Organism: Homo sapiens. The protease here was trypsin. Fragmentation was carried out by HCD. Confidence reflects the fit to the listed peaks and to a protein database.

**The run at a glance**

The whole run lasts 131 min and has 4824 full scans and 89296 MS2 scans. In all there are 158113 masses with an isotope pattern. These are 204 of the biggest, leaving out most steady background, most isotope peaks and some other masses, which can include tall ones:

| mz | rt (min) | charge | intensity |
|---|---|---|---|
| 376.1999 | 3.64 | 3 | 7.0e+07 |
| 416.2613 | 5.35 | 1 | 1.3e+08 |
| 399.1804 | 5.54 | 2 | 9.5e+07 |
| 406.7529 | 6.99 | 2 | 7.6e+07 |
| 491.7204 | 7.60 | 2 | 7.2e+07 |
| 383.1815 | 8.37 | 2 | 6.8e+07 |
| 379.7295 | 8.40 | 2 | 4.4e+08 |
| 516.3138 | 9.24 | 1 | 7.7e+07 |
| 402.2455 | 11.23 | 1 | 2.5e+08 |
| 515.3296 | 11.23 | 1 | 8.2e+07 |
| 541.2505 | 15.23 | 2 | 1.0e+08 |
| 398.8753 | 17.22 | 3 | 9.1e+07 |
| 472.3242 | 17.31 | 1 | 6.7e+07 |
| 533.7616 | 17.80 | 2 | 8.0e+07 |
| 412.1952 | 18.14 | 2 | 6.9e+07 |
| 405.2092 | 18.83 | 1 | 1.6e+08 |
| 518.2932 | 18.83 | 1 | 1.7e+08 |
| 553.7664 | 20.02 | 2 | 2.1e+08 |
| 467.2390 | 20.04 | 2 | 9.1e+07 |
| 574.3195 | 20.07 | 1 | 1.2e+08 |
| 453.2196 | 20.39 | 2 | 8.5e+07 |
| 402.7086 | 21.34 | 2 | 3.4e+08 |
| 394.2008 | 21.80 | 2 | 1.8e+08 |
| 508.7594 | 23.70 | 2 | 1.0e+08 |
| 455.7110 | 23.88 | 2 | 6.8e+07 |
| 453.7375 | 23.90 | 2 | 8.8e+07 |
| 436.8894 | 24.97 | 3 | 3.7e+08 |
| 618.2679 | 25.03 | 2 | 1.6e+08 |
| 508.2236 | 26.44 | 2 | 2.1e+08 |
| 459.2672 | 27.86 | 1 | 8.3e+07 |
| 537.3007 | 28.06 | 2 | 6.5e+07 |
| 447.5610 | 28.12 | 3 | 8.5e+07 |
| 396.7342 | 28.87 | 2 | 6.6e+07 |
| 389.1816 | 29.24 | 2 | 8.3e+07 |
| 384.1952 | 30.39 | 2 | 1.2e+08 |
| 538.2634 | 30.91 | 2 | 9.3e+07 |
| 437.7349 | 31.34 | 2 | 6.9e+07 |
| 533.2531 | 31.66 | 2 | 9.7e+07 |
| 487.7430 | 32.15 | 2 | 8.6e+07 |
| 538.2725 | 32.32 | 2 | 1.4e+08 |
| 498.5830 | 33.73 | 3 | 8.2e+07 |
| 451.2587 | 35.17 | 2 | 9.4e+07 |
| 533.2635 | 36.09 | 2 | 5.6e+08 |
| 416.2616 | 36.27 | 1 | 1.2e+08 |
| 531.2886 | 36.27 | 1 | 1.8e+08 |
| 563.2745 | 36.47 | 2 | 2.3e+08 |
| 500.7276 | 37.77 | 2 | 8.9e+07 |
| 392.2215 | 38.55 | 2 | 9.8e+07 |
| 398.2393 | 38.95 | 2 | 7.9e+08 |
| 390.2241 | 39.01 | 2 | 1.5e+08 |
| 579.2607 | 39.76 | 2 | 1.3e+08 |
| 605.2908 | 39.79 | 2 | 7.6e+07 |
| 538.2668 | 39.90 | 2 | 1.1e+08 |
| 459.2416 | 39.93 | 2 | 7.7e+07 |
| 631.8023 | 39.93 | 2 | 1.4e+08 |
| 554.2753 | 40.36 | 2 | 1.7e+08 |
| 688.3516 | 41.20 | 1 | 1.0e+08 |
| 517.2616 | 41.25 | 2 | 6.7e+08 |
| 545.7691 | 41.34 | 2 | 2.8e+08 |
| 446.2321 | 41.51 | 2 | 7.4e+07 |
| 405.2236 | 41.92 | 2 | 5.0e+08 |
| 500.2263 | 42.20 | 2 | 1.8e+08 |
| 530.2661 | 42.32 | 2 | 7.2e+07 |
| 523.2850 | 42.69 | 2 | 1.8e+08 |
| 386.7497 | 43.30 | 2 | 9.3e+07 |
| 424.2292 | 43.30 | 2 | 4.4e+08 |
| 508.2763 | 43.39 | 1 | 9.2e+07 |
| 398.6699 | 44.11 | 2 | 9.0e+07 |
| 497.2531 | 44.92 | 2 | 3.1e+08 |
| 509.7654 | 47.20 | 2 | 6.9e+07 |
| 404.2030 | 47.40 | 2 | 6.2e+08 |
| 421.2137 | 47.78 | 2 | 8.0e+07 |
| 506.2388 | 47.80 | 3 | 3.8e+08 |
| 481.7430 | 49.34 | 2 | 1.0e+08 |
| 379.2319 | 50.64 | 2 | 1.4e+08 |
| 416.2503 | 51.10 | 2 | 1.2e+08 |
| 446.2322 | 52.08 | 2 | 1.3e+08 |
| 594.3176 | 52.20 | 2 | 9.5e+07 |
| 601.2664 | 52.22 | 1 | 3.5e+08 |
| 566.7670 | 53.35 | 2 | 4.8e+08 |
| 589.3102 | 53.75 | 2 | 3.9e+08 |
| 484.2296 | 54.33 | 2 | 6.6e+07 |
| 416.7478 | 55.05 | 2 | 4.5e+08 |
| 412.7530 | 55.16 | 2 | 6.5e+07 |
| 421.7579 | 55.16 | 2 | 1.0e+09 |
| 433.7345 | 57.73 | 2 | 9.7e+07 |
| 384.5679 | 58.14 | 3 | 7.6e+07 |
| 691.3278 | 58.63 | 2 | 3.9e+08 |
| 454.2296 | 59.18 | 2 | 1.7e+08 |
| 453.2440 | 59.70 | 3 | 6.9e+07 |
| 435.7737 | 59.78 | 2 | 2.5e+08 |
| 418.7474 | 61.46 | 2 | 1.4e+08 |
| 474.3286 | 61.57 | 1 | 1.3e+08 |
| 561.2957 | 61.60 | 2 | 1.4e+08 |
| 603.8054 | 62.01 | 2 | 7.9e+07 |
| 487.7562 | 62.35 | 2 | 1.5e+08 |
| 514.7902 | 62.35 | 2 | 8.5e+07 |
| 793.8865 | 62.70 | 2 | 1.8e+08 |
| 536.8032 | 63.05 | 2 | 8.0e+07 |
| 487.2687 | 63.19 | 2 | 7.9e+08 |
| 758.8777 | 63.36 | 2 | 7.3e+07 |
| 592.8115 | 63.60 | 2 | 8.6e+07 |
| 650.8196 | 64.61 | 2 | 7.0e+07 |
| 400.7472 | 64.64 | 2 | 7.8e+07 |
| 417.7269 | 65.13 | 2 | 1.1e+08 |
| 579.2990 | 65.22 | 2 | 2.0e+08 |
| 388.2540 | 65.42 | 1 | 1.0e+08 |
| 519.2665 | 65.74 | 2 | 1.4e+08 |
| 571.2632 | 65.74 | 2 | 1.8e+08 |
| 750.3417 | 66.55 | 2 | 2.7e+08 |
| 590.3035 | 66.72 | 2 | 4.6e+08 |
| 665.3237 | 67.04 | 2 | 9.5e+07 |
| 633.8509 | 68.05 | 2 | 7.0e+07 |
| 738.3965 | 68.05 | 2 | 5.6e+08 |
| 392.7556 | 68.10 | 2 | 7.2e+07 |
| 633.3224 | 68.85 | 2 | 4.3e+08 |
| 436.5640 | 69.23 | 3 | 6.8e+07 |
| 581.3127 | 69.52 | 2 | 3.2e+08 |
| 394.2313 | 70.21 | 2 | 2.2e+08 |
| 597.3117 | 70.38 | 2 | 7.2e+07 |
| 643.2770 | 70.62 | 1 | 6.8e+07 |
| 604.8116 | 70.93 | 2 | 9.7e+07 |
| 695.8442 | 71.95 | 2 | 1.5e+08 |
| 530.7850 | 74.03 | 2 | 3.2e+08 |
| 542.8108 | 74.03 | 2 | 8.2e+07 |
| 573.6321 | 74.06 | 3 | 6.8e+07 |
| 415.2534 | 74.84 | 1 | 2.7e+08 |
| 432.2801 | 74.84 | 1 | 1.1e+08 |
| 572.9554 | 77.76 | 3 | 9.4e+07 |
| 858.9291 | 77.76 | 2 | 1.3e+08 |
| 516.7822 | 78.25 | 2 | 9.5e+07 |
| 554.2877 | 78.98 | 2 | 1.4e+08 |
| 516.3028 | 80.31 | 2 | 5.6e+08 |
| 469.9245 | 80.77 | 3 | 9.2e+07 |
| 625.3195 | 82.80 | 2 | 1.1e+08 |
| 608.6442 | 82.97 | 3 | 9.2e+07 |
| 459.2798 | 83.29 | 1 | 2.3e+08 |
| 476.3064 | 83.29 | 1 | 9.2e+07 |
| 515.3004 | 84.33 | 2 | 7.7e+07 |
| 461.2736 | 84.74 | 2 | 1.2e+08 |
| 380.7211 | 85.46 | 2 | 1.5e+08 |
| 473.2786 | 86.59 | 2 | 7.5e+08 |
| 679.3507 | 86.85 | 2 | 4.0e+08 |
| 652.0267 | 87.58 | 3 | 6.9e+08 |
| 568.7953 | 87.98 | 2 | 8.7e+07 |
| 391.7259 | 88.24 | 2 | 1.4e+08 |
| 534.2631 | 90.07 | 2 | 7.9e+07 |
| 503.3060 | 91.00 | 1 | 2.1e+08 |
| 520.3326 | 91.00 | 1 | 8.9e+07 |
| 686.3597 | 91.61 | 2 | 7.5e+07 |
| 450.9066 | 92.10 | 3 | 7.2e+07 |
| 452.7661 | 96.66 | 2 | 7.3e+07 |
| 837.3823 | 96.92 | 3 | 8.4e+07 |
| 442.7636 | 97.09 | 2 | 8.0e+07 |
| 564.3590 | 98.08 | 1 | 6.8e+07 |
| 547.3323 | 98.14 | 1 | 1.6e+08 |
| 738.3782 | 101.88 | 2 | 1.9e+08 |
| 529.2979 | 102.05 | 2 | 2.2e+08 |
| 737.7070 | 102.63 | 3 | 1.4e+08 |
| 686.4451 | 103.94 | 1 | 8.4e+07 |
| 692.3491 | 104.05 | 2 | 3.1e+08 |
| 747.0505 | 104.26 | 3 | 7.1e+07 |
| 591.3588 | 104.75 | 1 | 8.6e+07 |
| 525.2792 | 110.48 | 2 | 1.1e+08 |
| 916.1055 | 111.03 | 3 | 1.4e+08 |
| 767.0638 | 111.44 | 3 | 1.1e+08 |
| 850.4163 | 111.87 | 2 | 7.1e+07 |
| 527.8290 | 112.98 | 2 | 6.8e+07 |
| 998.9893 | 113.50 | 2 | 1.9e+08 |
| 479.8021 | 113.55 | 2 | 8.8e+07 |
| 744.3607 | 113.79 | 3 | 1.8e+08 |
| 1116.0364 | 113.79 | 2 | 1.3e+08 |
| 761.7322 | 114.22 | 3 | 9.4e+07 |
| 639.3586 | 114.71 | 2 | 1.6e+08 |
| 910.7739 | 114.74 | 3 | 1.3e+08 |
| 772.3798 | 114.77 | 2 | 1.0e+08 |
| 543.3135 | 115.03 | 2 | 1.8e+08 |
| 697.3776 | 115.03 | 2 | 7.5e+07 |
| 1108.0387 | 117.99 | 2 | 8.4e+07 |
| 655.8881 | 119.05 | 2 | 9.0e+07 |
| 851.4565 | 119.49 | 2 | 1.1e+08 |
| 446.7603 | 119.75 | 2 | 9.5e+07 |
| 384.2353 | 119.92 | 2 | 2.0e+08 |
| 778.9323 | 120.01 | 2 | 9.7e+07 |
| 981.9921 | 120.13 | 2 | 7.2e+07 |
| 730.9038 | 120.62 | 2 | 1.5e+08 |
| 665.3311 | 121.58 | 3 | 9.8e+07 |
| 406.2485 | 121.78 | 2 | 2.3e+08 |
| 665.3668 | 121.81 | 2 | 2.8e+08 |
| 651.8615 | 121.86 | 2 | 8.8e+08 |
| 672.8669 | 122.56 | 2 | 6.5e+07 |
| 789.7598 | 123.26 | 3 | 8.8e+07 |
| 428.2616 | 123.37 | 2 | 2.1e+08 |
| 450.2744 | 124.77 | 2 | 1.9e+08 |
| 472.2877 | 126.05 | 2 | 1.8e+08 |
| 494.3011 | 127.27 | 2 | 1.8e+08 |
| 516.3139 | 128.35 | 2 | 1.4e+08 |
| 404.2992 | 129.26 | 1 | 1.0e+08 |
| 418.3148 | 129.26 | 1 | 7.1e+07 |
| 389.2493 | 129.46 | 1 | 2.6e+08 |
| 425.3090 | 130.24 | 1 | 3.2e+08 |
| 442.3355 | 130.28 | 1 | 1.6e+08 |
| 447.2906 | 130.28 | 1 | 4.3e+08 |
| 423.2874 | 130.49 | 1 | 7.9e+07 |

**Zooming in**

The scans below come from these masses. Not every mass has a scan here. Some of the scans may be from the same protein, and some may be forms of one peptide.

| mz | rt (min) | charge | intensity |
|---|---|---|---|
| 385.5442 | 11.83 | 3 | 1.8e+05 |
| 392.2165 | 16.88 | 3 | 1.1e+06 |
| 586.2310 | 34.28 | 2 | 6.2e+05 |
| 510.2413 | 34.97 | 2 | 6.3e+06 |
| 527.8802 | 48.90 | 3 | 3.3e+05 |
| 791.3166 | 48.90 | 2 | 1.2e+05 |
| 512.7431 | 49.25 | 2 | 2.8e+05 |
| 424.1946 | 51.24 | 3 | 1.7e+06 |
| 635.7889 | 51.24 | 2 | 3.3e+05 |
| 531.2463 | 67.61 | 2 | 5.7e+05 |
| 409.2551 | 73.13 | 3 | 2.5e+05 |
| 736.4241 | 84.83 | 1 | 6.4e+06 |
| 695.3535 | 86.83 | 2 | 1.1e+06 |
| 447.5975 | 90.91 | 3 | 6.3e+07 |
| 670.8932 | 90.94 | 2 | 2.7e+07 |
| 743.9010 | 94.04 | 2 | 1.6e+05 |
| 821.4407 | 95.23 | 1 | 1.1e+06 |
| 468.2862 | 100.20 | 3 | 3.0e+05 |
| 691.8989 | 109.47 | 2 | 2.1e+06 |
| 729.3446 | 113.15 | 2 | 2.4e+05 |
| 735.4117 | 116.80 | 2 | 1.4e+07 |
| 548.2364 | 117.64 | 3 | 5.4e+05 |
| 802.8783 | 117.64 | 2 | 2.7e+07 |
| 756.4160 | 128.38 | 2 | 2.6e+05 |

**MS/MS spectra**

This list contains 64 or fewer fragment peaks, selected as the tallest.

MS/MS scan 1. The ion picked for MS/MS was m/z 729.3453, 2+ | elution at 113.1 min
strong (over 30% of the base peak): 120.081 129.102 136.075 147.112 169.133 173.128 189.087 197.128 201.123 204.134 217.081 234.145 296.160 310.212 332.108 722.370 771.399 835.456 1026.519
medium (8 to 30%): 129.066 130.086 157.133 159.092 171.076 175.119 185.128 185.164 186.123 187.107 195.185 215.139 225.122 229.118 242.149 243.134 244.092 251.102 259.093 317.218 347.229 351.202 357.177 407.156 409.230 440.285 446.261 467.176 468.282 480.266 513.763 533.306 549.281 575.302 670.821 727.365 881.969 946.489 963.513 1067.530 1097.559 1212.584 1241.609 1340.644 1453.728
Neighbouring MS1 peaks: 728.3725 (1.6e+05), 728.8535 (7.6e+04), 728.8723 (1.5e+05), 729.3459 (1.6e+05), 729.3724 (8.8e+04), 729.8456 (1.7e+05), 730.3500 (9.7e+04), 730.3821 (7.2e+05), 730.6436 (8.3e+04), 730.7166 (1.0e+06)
Identified fragments:
147.112 → y1
204.134 → y2
317.218 → y3
446.261 → y4
575.302 → y5
722.370 → y6
835.456 → y7
963.513 → y8
1241.609 → y10
217.081 → b2
332.108 → b3
129.102 → y1-H2O
130.086 → y1-NH3
186.123 → y2-H2O
187.107 → y2-NH3
409.230 → y7-H2O^2+
946.489 → y8-NH3
189.087 → a2
407.156 → int(DYQ)
120.081 → Imm-F
136.075 → Imm-Y
Peptide: TDDYQLFEELGK 99%
From: Calcium/calmodulin-dependent protein kinase type II subunit gamma (CAMK2G, Q13555)

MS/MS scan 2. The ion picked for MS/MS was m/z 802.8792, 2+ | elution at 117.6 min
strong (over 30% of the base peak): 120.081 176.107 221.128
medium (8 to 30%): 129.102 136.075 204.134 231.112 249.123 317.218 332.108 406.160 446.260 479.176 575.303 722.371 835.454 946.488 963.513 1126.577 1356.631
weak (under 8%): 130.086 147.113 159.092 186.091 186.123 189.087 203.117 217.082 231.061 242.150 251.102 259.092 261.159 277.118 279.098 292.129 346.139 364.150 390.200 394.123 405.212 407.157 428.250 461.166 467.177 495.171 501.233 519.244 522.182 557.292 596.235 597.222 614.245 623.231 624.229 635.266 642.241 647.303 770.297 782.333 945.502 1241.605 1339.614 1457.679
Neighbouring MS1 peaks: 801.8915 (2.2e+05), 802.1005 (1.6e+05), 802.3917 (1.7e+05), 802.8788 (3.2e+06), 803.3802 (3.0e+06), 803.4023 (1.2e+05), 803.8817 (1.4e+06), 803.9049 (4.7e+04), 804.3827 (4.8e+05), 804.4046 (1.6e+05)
Relative to scan 1, the neutral mass is about 147.07 Da heavier. Shared peaks include scan 1's y2, y3, y4, y5, y6, y7, y8 and y10. Moved by the same mass: scan 1's b2 to 364.150 (b3 here), b3 to 479.176 (b4 here).
Identified fragments:
147.113 → y1
204.134 → y2
317.218 → y3
446.260 → y4
575.303 → y5
722.371 → y6
835.454 → y7
963.513 → y8
1126.577 → y9
1241.605 → y10
1356.631 → y11
1457.679 → y12
249.123 → b2
364.150 → b3
479.176 → b4
642.241 → b5
770.297 → b6
129.102 → y1-H2O
130.086 → y1-NH3
186.123 → y2-H2O
428.250 → y4-H2O
557.292 → y5-H2O
945.502 → y8-H2O
946.488 → y8-NH3
1339.614 → y11-NH3
231.112 → b2-H2O
346.139 → b3-H2O
461.166 → b4-H2O
624.229 → b5-H2O
221.128 → a2
614.245 → a5
189.087 → int(TD-CO)
217.082 → int(TD)
231.061 → int(DD)
242.150 → int(QL)
251.102 → int(DY-CO)
259.092 → int(EE)
261.159 → int(LF)
277.118 → int(FE)
279.098 → int(DY)
292.129 → int(YQ)
332.108 → int(TDD)
390.200 → int(LFE)
394.123 → int(DDY)
405.212 → int(YQL)
406.160 → int(FEE)
407.157 → int(DYQ)
495.171 → int(TDDY)
519.244 → int(LFEE)
522.182 → int(DDYQ)
120.081 → Imm-F
136.075 → Imm-Y
Peptide: FTDDYQLFEELGK 99%
From: Calcium/calmodulin-dependent protein kinase type II subunit gamma (CAMK2G, Q13555)

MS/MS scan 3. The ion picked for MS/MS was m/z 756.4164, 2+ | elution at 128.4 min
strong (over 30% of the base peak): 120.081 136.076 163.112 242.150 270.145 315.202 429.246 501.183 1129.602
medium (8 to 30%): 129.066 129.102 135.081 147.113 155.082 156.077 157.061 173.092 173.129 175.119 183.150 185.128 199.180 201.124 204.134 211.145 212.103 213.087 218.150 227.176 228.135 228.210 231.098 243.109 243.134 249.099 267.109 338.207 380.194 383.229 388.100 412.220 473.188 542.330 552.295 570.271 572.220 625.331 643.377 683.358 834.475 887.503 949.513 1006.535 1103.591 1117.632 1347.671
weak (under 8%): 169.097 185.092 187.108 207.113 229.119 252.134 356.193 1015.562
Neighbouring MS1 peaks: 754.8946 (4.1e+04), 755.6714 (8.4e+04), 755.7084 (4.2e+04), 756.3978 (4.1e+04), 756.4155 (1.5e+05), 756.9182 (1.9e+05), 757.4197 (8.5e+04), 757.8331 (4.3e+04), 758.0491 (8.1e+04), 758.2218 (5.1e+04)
Identified fragments:
147.113 → y1
218.150 → y2
315.202 → y3
429.246 → y4
542.330 → y5
643.377 → y6
887.503 → y8
1015.562 → y9
1129.602 → y10
157.061 → b1
270.145 → b2
383.229 → b3
625.331 → b5
129.102 → y1-H2O
201.124 → y2-NH3
412.220 → y4-NH3
252.134 → b2-H2O
129.066 → a1
242.150 → a2
356.193 → int(INQ)
Peptide: (ac)-NLINQMLTINPAK 90%
From: Calcium/calmodulin-dependent protein kinase type II subunit gamma (CAMK2G, Q13555) (or a close relative)

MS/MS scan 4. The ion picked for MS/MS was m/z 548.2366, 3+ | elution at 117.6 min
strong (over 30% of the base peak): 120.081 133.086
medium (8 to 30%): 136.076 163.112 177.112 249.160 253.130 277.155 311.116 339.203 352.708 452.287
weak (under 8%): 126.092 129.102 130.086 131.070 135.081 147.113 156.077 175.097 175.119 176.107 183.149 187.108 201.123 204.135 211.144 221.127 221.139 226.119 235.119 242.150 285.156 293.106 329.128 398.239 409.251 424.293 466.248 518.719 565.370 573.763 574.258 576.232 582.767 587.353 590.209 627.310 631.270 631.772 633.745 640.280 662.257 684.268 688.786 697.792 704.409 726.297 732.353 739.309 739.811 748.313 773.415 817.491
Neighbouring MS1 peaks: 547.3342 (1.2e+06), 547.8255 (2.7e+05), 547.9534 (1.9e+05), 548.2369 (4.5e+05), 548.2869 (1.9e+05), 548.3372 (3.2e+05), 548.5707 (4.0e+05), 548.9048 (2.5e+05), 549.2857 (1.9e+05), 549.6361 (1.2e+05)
Identified fragments:
147.113 → y1
204.135 → y2
582.767 → y9^2+
640.280 → y10^2+
697.792 → y11^2+
748.313 → y12^2+
129.102 → y1-H2O
130.086 → y1-NH3
187.108 → y2-NH3
573.763 → y9-H2O^2+
574.258 → y9-NH3^2+
631.270 → y10-H2O^2+
631.772 → y10-NH3^2+
688.786 → y11-H2O^2+
739.309 → y12-H2O^2+
739.811 → y12-NH3^2+
221.127 → a2
120.081 → Imm-F
136.076 → Imm-Y
Peptide: FTDDYQLFEELGK + a calcium ion in place of two protons (+37.947 Da) (site open) 50%
From: Calcium/calmodulin-dependent protein kinase type II subunit gamma (CAMK2G, Q13555), if the peptide is right

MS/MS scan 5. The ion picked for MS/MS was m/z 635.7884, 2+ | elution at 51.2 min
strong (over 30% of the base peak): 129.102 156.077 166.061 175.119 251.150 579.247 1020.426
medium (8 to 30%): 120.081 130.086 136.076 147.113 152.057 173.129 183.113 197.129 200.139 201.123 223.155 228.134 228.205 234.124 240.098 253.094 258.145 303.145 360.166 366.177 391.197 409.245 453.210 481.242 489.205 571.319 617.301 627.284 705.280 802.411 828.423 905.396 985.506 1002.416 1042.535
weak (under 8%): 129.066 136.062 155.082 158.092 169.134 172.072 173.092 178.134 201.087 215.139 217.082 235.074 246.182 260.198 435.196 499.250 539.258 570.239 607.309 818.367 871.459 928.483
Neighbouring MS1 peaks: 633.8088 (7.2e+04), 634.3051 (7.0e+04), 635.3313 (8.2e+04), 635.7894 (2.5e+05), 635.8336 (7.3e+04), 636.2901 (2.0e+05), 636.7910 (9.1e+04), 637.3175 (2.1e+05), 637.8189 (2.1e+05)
Identified fragments:
156.077 → y1
303.145 → y2
360.166 → y3
489.205 → y4
705.280 → y6
818.367 → y7
905.396 → y8
1020.426 → y9
579.247 → y10^2+
251.150 → b2
366.177 → b3
453.210 → b4
1002.416 → y9-H2O
570.239 → y10-H2O^2+
435.196 → b4-H2O
223.155 → a2
173.129 → int(SI-CO)
183.113 → int(SI-H2O)
201.123 → int(SI)
217.082 → int(SE)
253.094 → int(HD)
120.081 → Imm-F
Peptide: LHDSISEEGFH 99%
From: Calcium/calmodulin-dependent protein kinase type II subunit gamma (CAMK2G, Q13555) (or a close relative)

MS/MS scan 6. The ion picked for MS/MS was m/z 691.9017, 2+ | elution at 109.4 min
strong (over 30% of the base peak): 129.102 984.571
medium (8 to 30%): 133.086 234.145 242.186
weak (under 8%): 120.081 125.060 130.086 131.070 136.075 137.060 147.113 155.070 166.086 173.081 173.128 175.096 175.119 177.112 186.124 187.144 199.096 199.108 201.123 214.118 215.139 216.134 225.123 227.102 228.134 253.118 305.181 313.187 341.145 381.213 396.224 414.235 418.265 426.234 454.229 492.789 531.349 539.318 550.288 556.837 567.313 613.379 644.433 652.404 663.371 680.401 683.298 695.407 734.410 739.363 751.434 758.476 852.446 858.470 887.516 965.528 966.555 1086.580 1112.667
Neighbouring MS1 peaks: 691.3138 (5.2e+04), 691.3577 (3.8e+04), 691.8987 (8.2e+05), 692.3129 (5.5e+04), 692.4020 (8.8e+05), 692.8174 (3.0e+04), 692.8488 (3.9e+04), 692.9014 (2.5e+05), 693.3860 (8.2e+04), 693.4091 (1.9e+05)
Identified fragments:
147.113 → y1
234.145 → y2
305.181 → y3
418.265 → y4
531.349 → y5
644.433 → y6
758.476 → y7
887.516 → y8
984.571 → y9
492.789 → y9^2+
1112.667 → y10
556.837 → y10^2+
613.379 → y11^2+
739.363 → b6
852.446 → b7
965.528 → b8
129.102 → y1-H2O
130.086 → y1-NH3
216.134 → y2-H2O
966.555 → y9-H2O
253.118 → b2-H2O
381.213 → b3-H2O
341.145 → int(PEN)
454.229 → int(PENL)
567.313 → int(PENLL)
680.401 → int(PENLLL)
Peptide: (ac)-DLKPENLLLASK 85%
From: Calcium/calmodulin-dependent protein kinase type II subunit gamma (CAMK2G, Q13555) (or a close relative)

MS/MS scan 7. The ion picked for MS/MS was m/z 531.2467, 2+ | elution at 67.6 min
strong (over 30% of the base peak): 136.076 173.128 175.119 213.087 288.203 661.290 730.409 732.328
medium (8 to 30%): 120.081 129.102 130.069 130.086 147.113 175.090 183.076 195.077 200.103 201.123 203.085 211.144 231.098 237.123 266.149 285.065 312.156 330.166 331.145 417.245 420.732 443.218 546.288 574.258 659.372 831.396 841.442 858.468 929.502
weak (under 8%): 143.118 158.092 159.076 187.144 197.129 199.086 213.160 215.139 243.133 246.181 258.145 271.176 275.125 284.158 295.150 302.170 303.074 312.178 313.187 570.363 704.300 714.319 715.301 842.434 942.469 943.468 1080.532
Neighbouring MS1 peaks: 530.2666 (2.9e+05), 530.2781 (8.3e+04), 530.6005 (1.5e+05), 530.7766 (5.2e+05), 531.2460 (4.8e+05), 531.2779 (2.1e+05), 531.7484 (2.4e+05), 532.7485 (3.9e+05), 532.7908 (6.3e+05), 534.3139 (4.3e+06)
Identified fragments:
175.119 → y1
312.178 → y2
443.218 → y3
574.258 → y4
661.290 → y5
331.145 → y5^2+
732.328 → y6
831.396 → y7
231.098 → b2
330.166 → b3
158.092 → y1-NH3
295.150 → y2-NH3
714.319 → y6-H2O
715.301 → y6-NH3
213.087 → b2-H2O
312.156 → b3-H2O
302.170 → a3
258.145 → int(VAS)
Peptide: (ac)-STVASMMHR 90%
From: Calcium/calmodulin-dependent protein kinase type II subunit gamma (CAMK2G, Q13555) (or a close relative)

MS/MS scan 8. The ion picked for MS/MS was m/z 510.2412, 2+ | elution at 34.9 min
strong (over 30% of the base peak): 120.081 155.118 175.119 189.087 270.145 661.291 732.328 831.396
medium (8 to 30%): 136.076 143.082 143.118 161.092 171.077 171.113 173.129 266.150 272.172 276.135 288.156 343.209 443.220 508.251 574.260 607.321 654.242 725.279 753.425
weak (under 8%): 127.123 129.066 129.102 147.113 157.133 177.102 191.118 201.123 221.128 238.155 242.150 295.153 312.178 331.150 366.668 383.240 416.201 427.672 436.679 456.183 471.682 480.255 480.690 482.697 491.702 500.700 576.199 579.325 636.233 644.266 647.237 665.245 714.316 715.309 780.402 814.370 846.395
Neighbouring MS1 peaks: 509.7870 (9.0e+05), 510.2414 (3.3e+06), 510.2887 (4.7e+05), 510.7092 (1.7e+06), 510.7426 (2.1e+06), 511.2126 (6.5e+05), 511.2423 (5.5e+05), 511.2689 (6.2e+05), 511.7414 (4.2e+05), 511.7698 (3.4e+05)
Relative to scan 7, the neutral mass is about 42.01 Da lighter. Shared peaks include that scan's y1, y2, y3, y4, y5, y5^2+, y6 and y7. Moved by the same mass: scan 7's b2 to 189.087, b3 to 288.156.
Identified fragments:
175.119 → y1
312.178 → y2
443.220 → y3
574.260 → y4
661.291 → y5
331.150 → y5^2+
732.328 → y6
366.668 → y6^2+
831.396 → y7
416.201 → y7^2+
189.087 → b2
288.156 → b3
295.153 → y2-NH3
644.266 → y5-NH3
714.316 → y6-H2O
715.309 → y6-NH3
814.370 → y7-NH3
171.077 → b2-H2O
270.145 → b3-H2O
161.092 → a2
143.118 → int(VA-CO)
171.113 → int(VA)
173.129 → int(TV-CO)
201.123 → int(TV)
Peptide: STVASMMHR 99%
From: Calcium/calmodulin-dependent protein kinase type II subunit gamma (CAMK2G, Q13555) (or a close relative)

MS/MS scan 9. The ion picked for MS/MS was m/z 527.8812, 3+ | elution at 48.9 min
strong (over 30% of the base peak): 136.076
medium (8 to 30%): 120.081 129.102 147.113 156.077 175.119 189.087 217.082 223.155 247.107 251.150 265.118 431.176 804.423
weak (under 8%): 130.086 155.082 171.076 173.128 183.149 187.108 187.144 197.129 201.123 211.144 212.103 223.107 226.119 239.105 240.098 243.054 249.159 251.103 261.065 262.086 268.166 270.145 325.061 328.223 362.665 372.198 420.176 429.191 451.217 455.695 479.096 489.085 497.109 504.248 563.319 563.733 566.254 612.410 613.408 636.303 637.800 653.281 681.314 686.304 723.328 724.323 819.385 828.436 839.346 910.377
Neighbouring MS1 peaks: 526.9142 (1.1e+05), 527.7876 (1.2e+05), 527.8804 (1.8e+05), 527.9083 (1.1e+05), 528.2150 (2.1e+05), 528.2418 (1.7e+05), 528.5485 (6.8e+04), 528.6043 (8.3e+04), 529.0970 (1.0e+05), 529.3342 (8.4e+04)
Identified fragments:
156.077 → y1
429.191 → y3
566.254 → y4
653.281 → y5
724.323 → y6
362.665 → y6^2+
839.346 → y7
420.176 → y7^2+
910.377 → y8
455.695 → y8^2+
563.733 → y10^2+
251.150 → y2-H2O
265.118 → a2
136.076 → Imm-Y
Peptide: EYYSEADASHC(cam)IH 99%
From: Calcium/calmodulin-dependent protein kinase type II subunit gamma (CAMK2G, Q13555)

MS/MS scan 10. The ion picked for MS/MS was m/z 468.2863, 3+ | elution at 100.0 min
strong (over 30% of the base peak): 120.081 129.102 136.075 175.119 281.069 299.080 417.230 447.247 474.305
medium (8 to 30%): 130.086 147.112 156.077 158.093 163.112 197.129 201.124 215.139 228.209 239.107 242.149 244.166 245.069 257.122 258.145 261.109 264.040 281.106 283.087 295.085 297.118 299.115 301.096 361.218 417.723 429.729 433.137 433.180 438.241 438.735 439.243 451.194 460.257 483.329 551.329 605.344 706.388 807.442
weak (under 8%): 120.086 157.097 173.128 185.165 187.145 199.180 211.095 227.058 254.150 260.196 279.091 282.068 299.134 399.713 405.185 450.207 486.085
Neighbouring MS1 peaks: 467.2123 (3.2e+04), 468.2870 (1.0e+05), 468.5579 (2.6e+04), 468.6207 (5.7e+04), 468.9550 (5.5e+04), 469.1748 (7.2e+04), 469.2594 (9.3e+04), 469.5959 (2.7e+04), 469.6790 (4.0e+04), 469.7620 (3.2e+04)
Identified fragments:
175.119 → y1
361.218 → y3
474.305 → y4
605.344 → y5
706.388 → y6
807.442 → y7
483.329 → b5
158.093 → y1-NH3
Peptide: LKGAILTTMLVSR 90%
From: Calcium/calmodulin-dependent protein kinase type II subunit gamma (CAMK2G, Q13555)

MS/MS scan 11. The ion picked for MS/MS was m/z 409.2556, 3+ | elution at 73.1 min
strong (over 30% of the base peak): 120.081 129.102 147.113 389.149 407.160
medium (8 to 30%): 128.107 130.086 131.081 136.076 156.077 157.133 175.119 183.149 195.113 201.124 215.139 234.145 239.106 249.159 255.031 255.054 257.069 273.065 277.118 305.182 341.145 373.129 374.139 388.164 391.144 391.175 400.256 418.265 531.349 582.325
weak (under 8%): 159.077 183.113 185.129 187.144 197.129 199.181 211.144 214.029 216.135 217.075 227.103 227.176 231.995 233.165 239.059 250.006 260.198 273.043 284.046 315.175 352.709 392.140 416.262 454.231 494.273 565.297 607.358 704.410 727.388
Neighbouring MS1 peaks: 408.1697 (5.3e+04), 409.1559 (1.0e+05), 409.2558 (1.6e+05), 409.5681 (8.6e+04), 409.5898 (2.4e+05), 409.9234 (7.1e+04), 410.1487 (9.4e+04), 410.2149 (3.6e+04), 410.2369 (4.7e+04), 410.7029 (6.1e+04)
Compared with scan 6, the neutral mass is about 157.04 Da lighter. Shared peaks include scan 6's y1, y2, y3, y4 and y5. Shifted by that mass: scan 6's b6 to 582.325 (b5 here).
Identified fragments:
147.113 → y1
234.145 → y2
305.182 → y3
418.265 → y4
531.349 → y5
582.325 → b5
129.102 → y1-H2O
130.086 → y1-NH3
216.135 → y2-H2O
400.256 → y4-H2O
201.124 → y4-NH3^2+
565.297 → b5-NH3
Peptide: LKPENLLLASK 99%
From: Calcium/calmodulin-dependent protein kinase type II subunit gamma (CAMK2G, Q13555) (or a close relative)

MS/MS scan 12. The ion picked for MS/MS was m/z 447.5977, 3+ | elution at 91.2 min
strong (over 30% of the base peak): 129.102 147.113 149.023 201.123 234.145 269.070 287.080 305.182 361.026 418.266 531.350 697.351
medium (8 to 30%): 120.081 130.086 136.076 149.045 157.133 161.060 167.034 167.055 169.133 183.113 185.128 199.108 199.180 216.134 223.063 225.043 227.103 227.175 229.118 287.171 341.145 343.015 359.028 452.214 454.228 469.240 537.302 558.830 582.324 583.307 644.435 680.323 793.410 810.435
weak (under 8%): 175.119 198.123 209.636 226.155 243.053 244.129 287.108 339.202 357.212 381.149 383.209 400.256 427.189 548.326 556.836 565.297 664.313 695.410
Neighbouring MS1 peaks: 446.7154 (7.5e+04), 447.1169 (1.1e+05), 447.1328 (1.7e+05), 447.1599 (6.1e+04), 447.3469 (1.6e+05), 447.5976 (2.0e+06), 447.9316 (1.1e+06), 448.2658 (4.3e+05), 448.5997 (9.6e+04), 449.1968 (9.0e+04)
Compared with scan 6, the neutral mass is about 42.02 Da lighter. The peaks in common include scan 6's y1, y2, y3, y4, y5, y6 and y10^2+. Shifted by that mass: scan 6's b6 to 697.351, b7 to 810.435.
Identified fragments:
147.113 → y1
234.145 → y2
305.182 → y3
418.266 → y4
209.636 → y4^2+
531.350 → y5
644.435 → y6
556.836 → y10^2+
229.118 → b2
357.212 → b3
583.307 → b5
697.351 → b6
810.435 → b7
129.102 → y1-H2O
130.086 → y1-NH3
216.134 → y2-H2O
287.171 → y3-H2O
400.256 → y4-H2O
548.326 → y10-NH3^2+
339.202 → b3-H2O
565.297 → b5-H2O
680.323 → b6-NH3
793.410 → b7-NH3
201.123 → a2
157.133 → int(LA-CO)
185.128 → int(LA)
199.108 → int(PE-CO)
199.180 → int(LL-CO)
226.155 → int(KP)
227.103 → int(PE)
227.175 → int(LL)
341.145 → int(PEN)
454.228 → int(PENL)
469.240 → int(KPEN)
Peptide: DLKPENLLLASK 99%
From: Calcium/calmodulin-dependent protein kinase type II subunit gamma (CAMK2G, Q13555) (or a close relative)

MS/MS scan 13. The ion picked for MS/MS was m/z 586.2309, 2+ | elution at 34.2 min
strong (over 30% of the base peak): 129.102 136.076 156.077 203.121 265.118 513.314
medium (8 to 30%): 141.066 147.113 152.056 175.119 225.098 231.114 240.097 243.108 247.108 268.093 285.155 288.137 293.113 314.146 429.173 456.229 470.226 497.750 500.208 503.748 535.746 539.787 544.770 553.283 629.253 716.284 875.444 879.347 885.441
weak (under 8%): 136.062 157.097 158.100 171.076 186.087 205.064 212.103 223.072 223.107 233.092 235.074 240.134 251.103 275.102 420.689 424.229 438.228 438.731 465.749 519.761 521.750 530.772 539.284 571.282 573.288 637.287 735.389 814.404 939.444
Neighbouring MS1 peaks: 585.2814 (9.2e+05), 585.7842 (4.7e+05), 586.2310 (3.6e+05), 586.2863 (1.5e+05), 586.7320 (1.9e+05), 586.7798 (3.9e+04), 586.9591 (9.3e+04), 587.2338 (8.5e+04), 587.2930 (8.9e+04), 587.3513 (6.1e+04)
Relative to scan 9, the neutral mass is about 410.17 Da lighter. Shared peaks include that scan's y1. Shifted by that mass: that scan's y5 to 243.108 (y2 here), y6 to 314.146 (y3 here), y7 to 429.173 (y4 here), y8 to 500.208 (y5 here).
Identified fragments:
156.077 → y1
243.108 → y2
314.146 → y3
429.173 → y4
500.208 → y5
629.253 → y6
716.284 → y7
879.347 → y8
293.113 → b2
225.098 → y2-H2O
275.102 → b2-H2O
265.118 → a2
136.076 → Imm-Y
Peptide: EYYSEADASH 99%
From: Calcium/calmodulin-dependent protein kinase type II subunit gamma (CAMK2G, Q13555) (or a close relative)

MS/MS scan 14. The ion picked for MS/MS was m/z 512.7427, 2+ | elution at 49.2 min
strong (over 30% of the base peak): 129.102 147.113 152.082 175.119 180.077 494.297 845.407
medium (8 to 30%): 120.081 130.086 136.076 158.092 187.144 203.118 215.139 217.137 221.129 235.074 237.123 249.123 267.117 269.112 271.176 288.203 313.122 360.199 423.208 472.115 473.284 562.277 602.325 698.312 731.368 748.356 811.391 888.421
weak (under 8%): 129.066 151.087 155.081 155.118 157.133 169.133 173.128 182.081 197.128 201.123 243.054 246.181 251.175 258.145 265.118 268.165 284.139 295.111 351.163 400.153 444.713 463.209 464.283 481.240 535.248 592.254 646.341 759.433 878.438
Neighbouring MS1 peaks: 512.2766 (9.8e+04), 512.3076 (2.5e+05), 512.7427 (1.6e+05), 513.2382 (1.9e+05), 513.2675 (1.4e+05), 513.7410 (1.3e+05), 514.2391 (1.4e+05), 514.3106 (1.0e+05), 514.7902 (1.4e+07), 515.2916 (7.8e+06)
Identified fragments:
175.119 → y1
748.356 → y5
845.407 → y6
423.208 → y6^2+
180.077 → b1
463.209 → b3
562.277 → b4
158.092 → y1-NH3
152.082 → a1
Peptide: (ac)-HPWVC(cam)QR 90%
From: Calcium/calmodulin-dependent protein kinase type II subunit gamma (CAMK2G, Q13555) (or a close relative)

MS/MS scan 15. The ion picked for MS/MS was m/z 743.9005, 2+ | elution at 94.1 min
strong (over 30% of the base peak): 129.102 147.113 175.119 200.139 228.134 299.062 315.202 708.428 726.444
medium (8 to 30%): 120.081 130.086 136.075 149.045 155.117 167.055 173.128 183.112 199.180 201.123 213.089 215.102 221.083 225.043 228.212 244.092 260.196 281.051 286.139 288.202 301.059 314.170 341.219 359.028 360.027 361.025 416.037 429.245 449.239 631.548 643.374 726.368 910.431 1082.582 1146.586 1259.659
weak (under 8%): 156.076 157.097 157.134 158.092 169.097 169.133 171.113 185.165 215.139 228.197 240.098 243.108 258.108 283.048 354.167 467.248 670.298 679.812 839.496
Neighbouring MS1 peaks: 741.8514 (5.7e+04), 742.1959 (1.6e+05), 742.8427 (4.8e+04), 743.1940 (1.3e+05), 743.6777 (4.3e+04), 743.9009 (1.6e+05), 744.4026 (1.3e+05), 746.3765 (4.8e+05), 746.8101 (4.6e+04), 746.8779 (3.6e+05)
Relative to scan 3, the neutral mass is about 25.03 Da lighter. Recurring here: scan 3's y1, y3, y4 and y6.
Identified fragments:
147.113 → y1
315.202 → y3
429.245 → y4
643.374 → y6
1146.586 → y10
1259.659 → y11
228.134 → b2
341.219 → b3
129.102 → y1-H2O
130.086 → y1-NH3
201.123 → y2-NH3
839.496 → y8-CH4SO
1082.582 → y10-CH4SO
200.139 → a2
Peptide: NLIN(deam)QM(ox)LTINPAK 60%; else NLINQ(deam)M(ox)LTINPAK 40%
From: Calcium/calmodulin-dependent protein kinase type II subunit gamma (CAMK2G, Q13555) (or a close relative)

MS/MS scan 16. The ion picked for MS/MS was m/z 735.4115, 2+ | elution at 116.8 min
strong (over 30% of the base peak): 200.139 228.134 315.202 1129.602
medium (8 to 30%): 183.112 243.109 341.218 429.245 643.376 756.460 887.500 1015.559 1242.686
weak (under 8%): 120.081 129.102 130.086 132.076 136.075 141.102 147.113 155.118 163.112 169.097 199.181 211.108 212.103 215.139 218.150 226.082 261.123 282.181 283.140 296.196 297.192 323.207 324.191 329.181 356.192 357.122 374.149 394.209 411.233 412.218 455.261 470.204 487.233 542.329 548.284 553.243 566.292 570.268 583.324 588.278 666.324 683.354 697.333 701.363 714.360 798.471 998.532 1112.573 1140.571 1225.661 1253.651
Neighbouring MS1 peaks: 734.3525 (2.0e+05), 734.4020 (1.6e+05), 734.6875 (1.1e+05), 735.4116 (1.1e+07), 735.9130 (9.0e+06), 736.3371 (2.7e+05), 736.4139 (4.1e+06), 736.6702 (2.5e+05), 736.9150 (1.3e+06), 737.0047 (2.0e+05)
Compared with scan 3, the neutral mass is about 42.01 Da lighter. Shared peaks include scan 3's y2, y3, y4, y5, y6, y8, y9 and y10. Moved by the same mass: that scan's b2 to 228.134, b3 to 341.218, b5 to 583.324.
Identified fragments:
147.113 → y1
218.150 → y2
315.202 → y3
429.245 → y4
542.329 → y5
643.376 → y6
756.460 → y7
887.500 → y8
1015.559 → y9
1129.602 → y10
1242.686 → y11
228.134 → b2
341.218 → b3
455.261 → b4
583.324 → b5
714.360 → b6
129.102 → y1-H2O
130.086 → y1-NH3
297.192 → y3-H2O
411.233 → y4-H2O
412.218 → y4-NH3
998.532 → y9-NH3
1112.573 → y10-NH3
1225.661 → y11-NH3
211.108 → b2-NH3
323.207 → b3-H2O
324.191 → b3-NH3
566.292 → b5-NH3
697.333 → b6-NH3
200.139 → a2
141.102 → int(PA-CO)
169.097 → int(PA)
212.103 → int(NP)
215.139 → int(LT)
243.109 → int(NQ)
283.140 → int(NPA)
329.181 → int(TIN)
356.192 → int(INQ)
374.149 → int(NQM)
487.233 → int(INQM)
Peptide: NLINQMLTINPAK 99%
From: Calcium/calmodulin-dependent protein kinase type II subunit gamma (CAMK2G, Q13555) (or a close relative)

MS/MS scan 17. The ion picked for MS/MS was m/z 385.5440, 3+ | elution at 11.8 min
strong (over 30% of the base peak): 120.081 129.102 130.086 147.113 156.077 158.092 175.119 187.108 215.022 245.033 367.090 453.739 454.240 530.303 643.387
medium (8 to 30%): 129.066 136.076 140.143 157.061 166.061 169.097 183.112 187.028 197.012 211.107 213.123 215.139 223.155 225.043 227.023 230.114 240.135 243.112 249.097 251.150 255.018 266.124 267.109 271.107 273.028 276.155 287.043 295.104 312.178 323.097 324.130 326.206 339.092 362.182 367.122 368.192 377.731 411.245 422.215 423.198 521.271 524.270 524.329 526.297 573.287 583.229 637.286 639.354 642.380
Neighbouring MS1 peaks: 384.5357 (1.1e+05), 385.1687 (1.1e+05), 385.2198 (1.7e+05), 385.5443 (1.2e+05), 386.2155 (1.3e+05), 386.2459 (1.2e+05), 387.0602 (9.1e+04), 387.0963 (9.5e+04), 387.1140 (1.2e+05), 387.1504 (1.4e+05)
Identified fragments:
175.119 → y1
312.178 → y2
411.245 → y3
524.329 → y4
639.354 → y5
521.271 → y8^2+
251.150 → b2
158.092 → y1-NH3
362.182 → b3-NH3
223.155 → a2
Peptide: IHQHDIVHR 99%
From: Calcium/calmodulin-dependent protein kinase type II subunit gamma (CAMK2G, Q13555)

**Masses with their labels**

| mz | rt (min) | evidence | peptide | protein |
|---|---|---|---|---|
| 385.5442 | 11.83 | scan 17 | IHQHDIVHR | CAMK2G |
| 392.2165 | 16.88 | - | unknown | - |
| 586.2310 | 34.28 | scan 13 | EYYSEADASH | CAMK2G (or a close relative) |
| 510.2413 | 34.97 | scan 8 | STVASMMHR | CAMK2G (or a close relative) |
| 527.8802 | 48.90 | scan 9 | EYYSEADASHC(cam)IH | CAMK2G |
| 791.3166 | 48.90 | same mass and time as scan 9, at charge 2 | EYYSEADASHC(cam)IH | CAMK2G |
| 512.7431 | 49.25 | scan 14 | (ac)-HPWVC(cam)QR | CAMK2G (or a close relative) |
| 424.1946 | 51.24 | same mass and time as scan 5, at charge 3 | LHDSISEEGFH | CAMK2G (or a close relative) |
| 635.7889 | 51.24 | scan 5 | LHDSISEEGFH | CAMK2G (or a close relative) |
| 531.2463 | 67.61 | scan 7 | (ac)-STVASMMHR | CAMK2G (or a close relative) |
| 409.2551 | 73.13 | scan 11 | LKPENLLLASK | CAMK2G (or a close relative) |
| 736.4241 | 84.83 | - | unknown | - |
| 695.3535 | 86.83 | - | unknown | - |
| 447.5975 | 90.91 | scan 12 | DLKPENLLLASK | CAMK2G (or a close relative) |
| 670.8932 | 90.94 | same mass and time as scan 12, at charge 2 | DLKPENLLLASK | CAMK2G (or a close relative) |
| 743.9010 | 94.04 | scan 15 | NLIN(deam)QM(ox)LTINPAK (site uncertain) | CAMK2G (or a close relative) |
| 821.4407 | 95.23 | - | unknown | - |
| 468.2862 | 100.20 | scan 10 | LKGAILTTMLVSR | CAMK2G |
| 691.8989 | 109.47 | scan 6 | (ac)-DLKPENLLLASK | CAMK2G (or a close relative) |
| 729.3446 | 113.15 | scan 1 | TDDYQLFEELGK | CAMK2G |
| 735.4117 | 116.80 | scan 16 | NLINQMLTINPAK | CAMK2G (or a close relative) |
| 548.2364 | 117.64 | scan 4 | FTDDYQLFEELGK and a calcium ion in place of two protons (+37.947 Da), position not fixed by the fragments (uncertain) | CAMK2G, if the peptide is right |
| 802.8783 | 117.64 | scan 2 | FTDDYQLFEELGK | CAMK2G |
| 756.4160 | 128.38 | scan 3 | (ac)-NLINQMLTINPAK | CAMK2G (or a close relative) |

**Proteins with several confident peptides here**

- Scans 1, 2, 3, 5, 6, 7, 8, 9, 10, 11, 12, 13, 14, 15, 16 and 17: 12 peptides of Calcium/calmodulin-dependent protein kinase type II subunit gamma (CAMK2G, Q13555). These scans cover residues 10-22, 76-86, 106-118, 127-147, 247-259, 269-284 and 300-312 of its 558 residues. 7 of the peptides could also come from a close relative. Scan 4 may belong here too.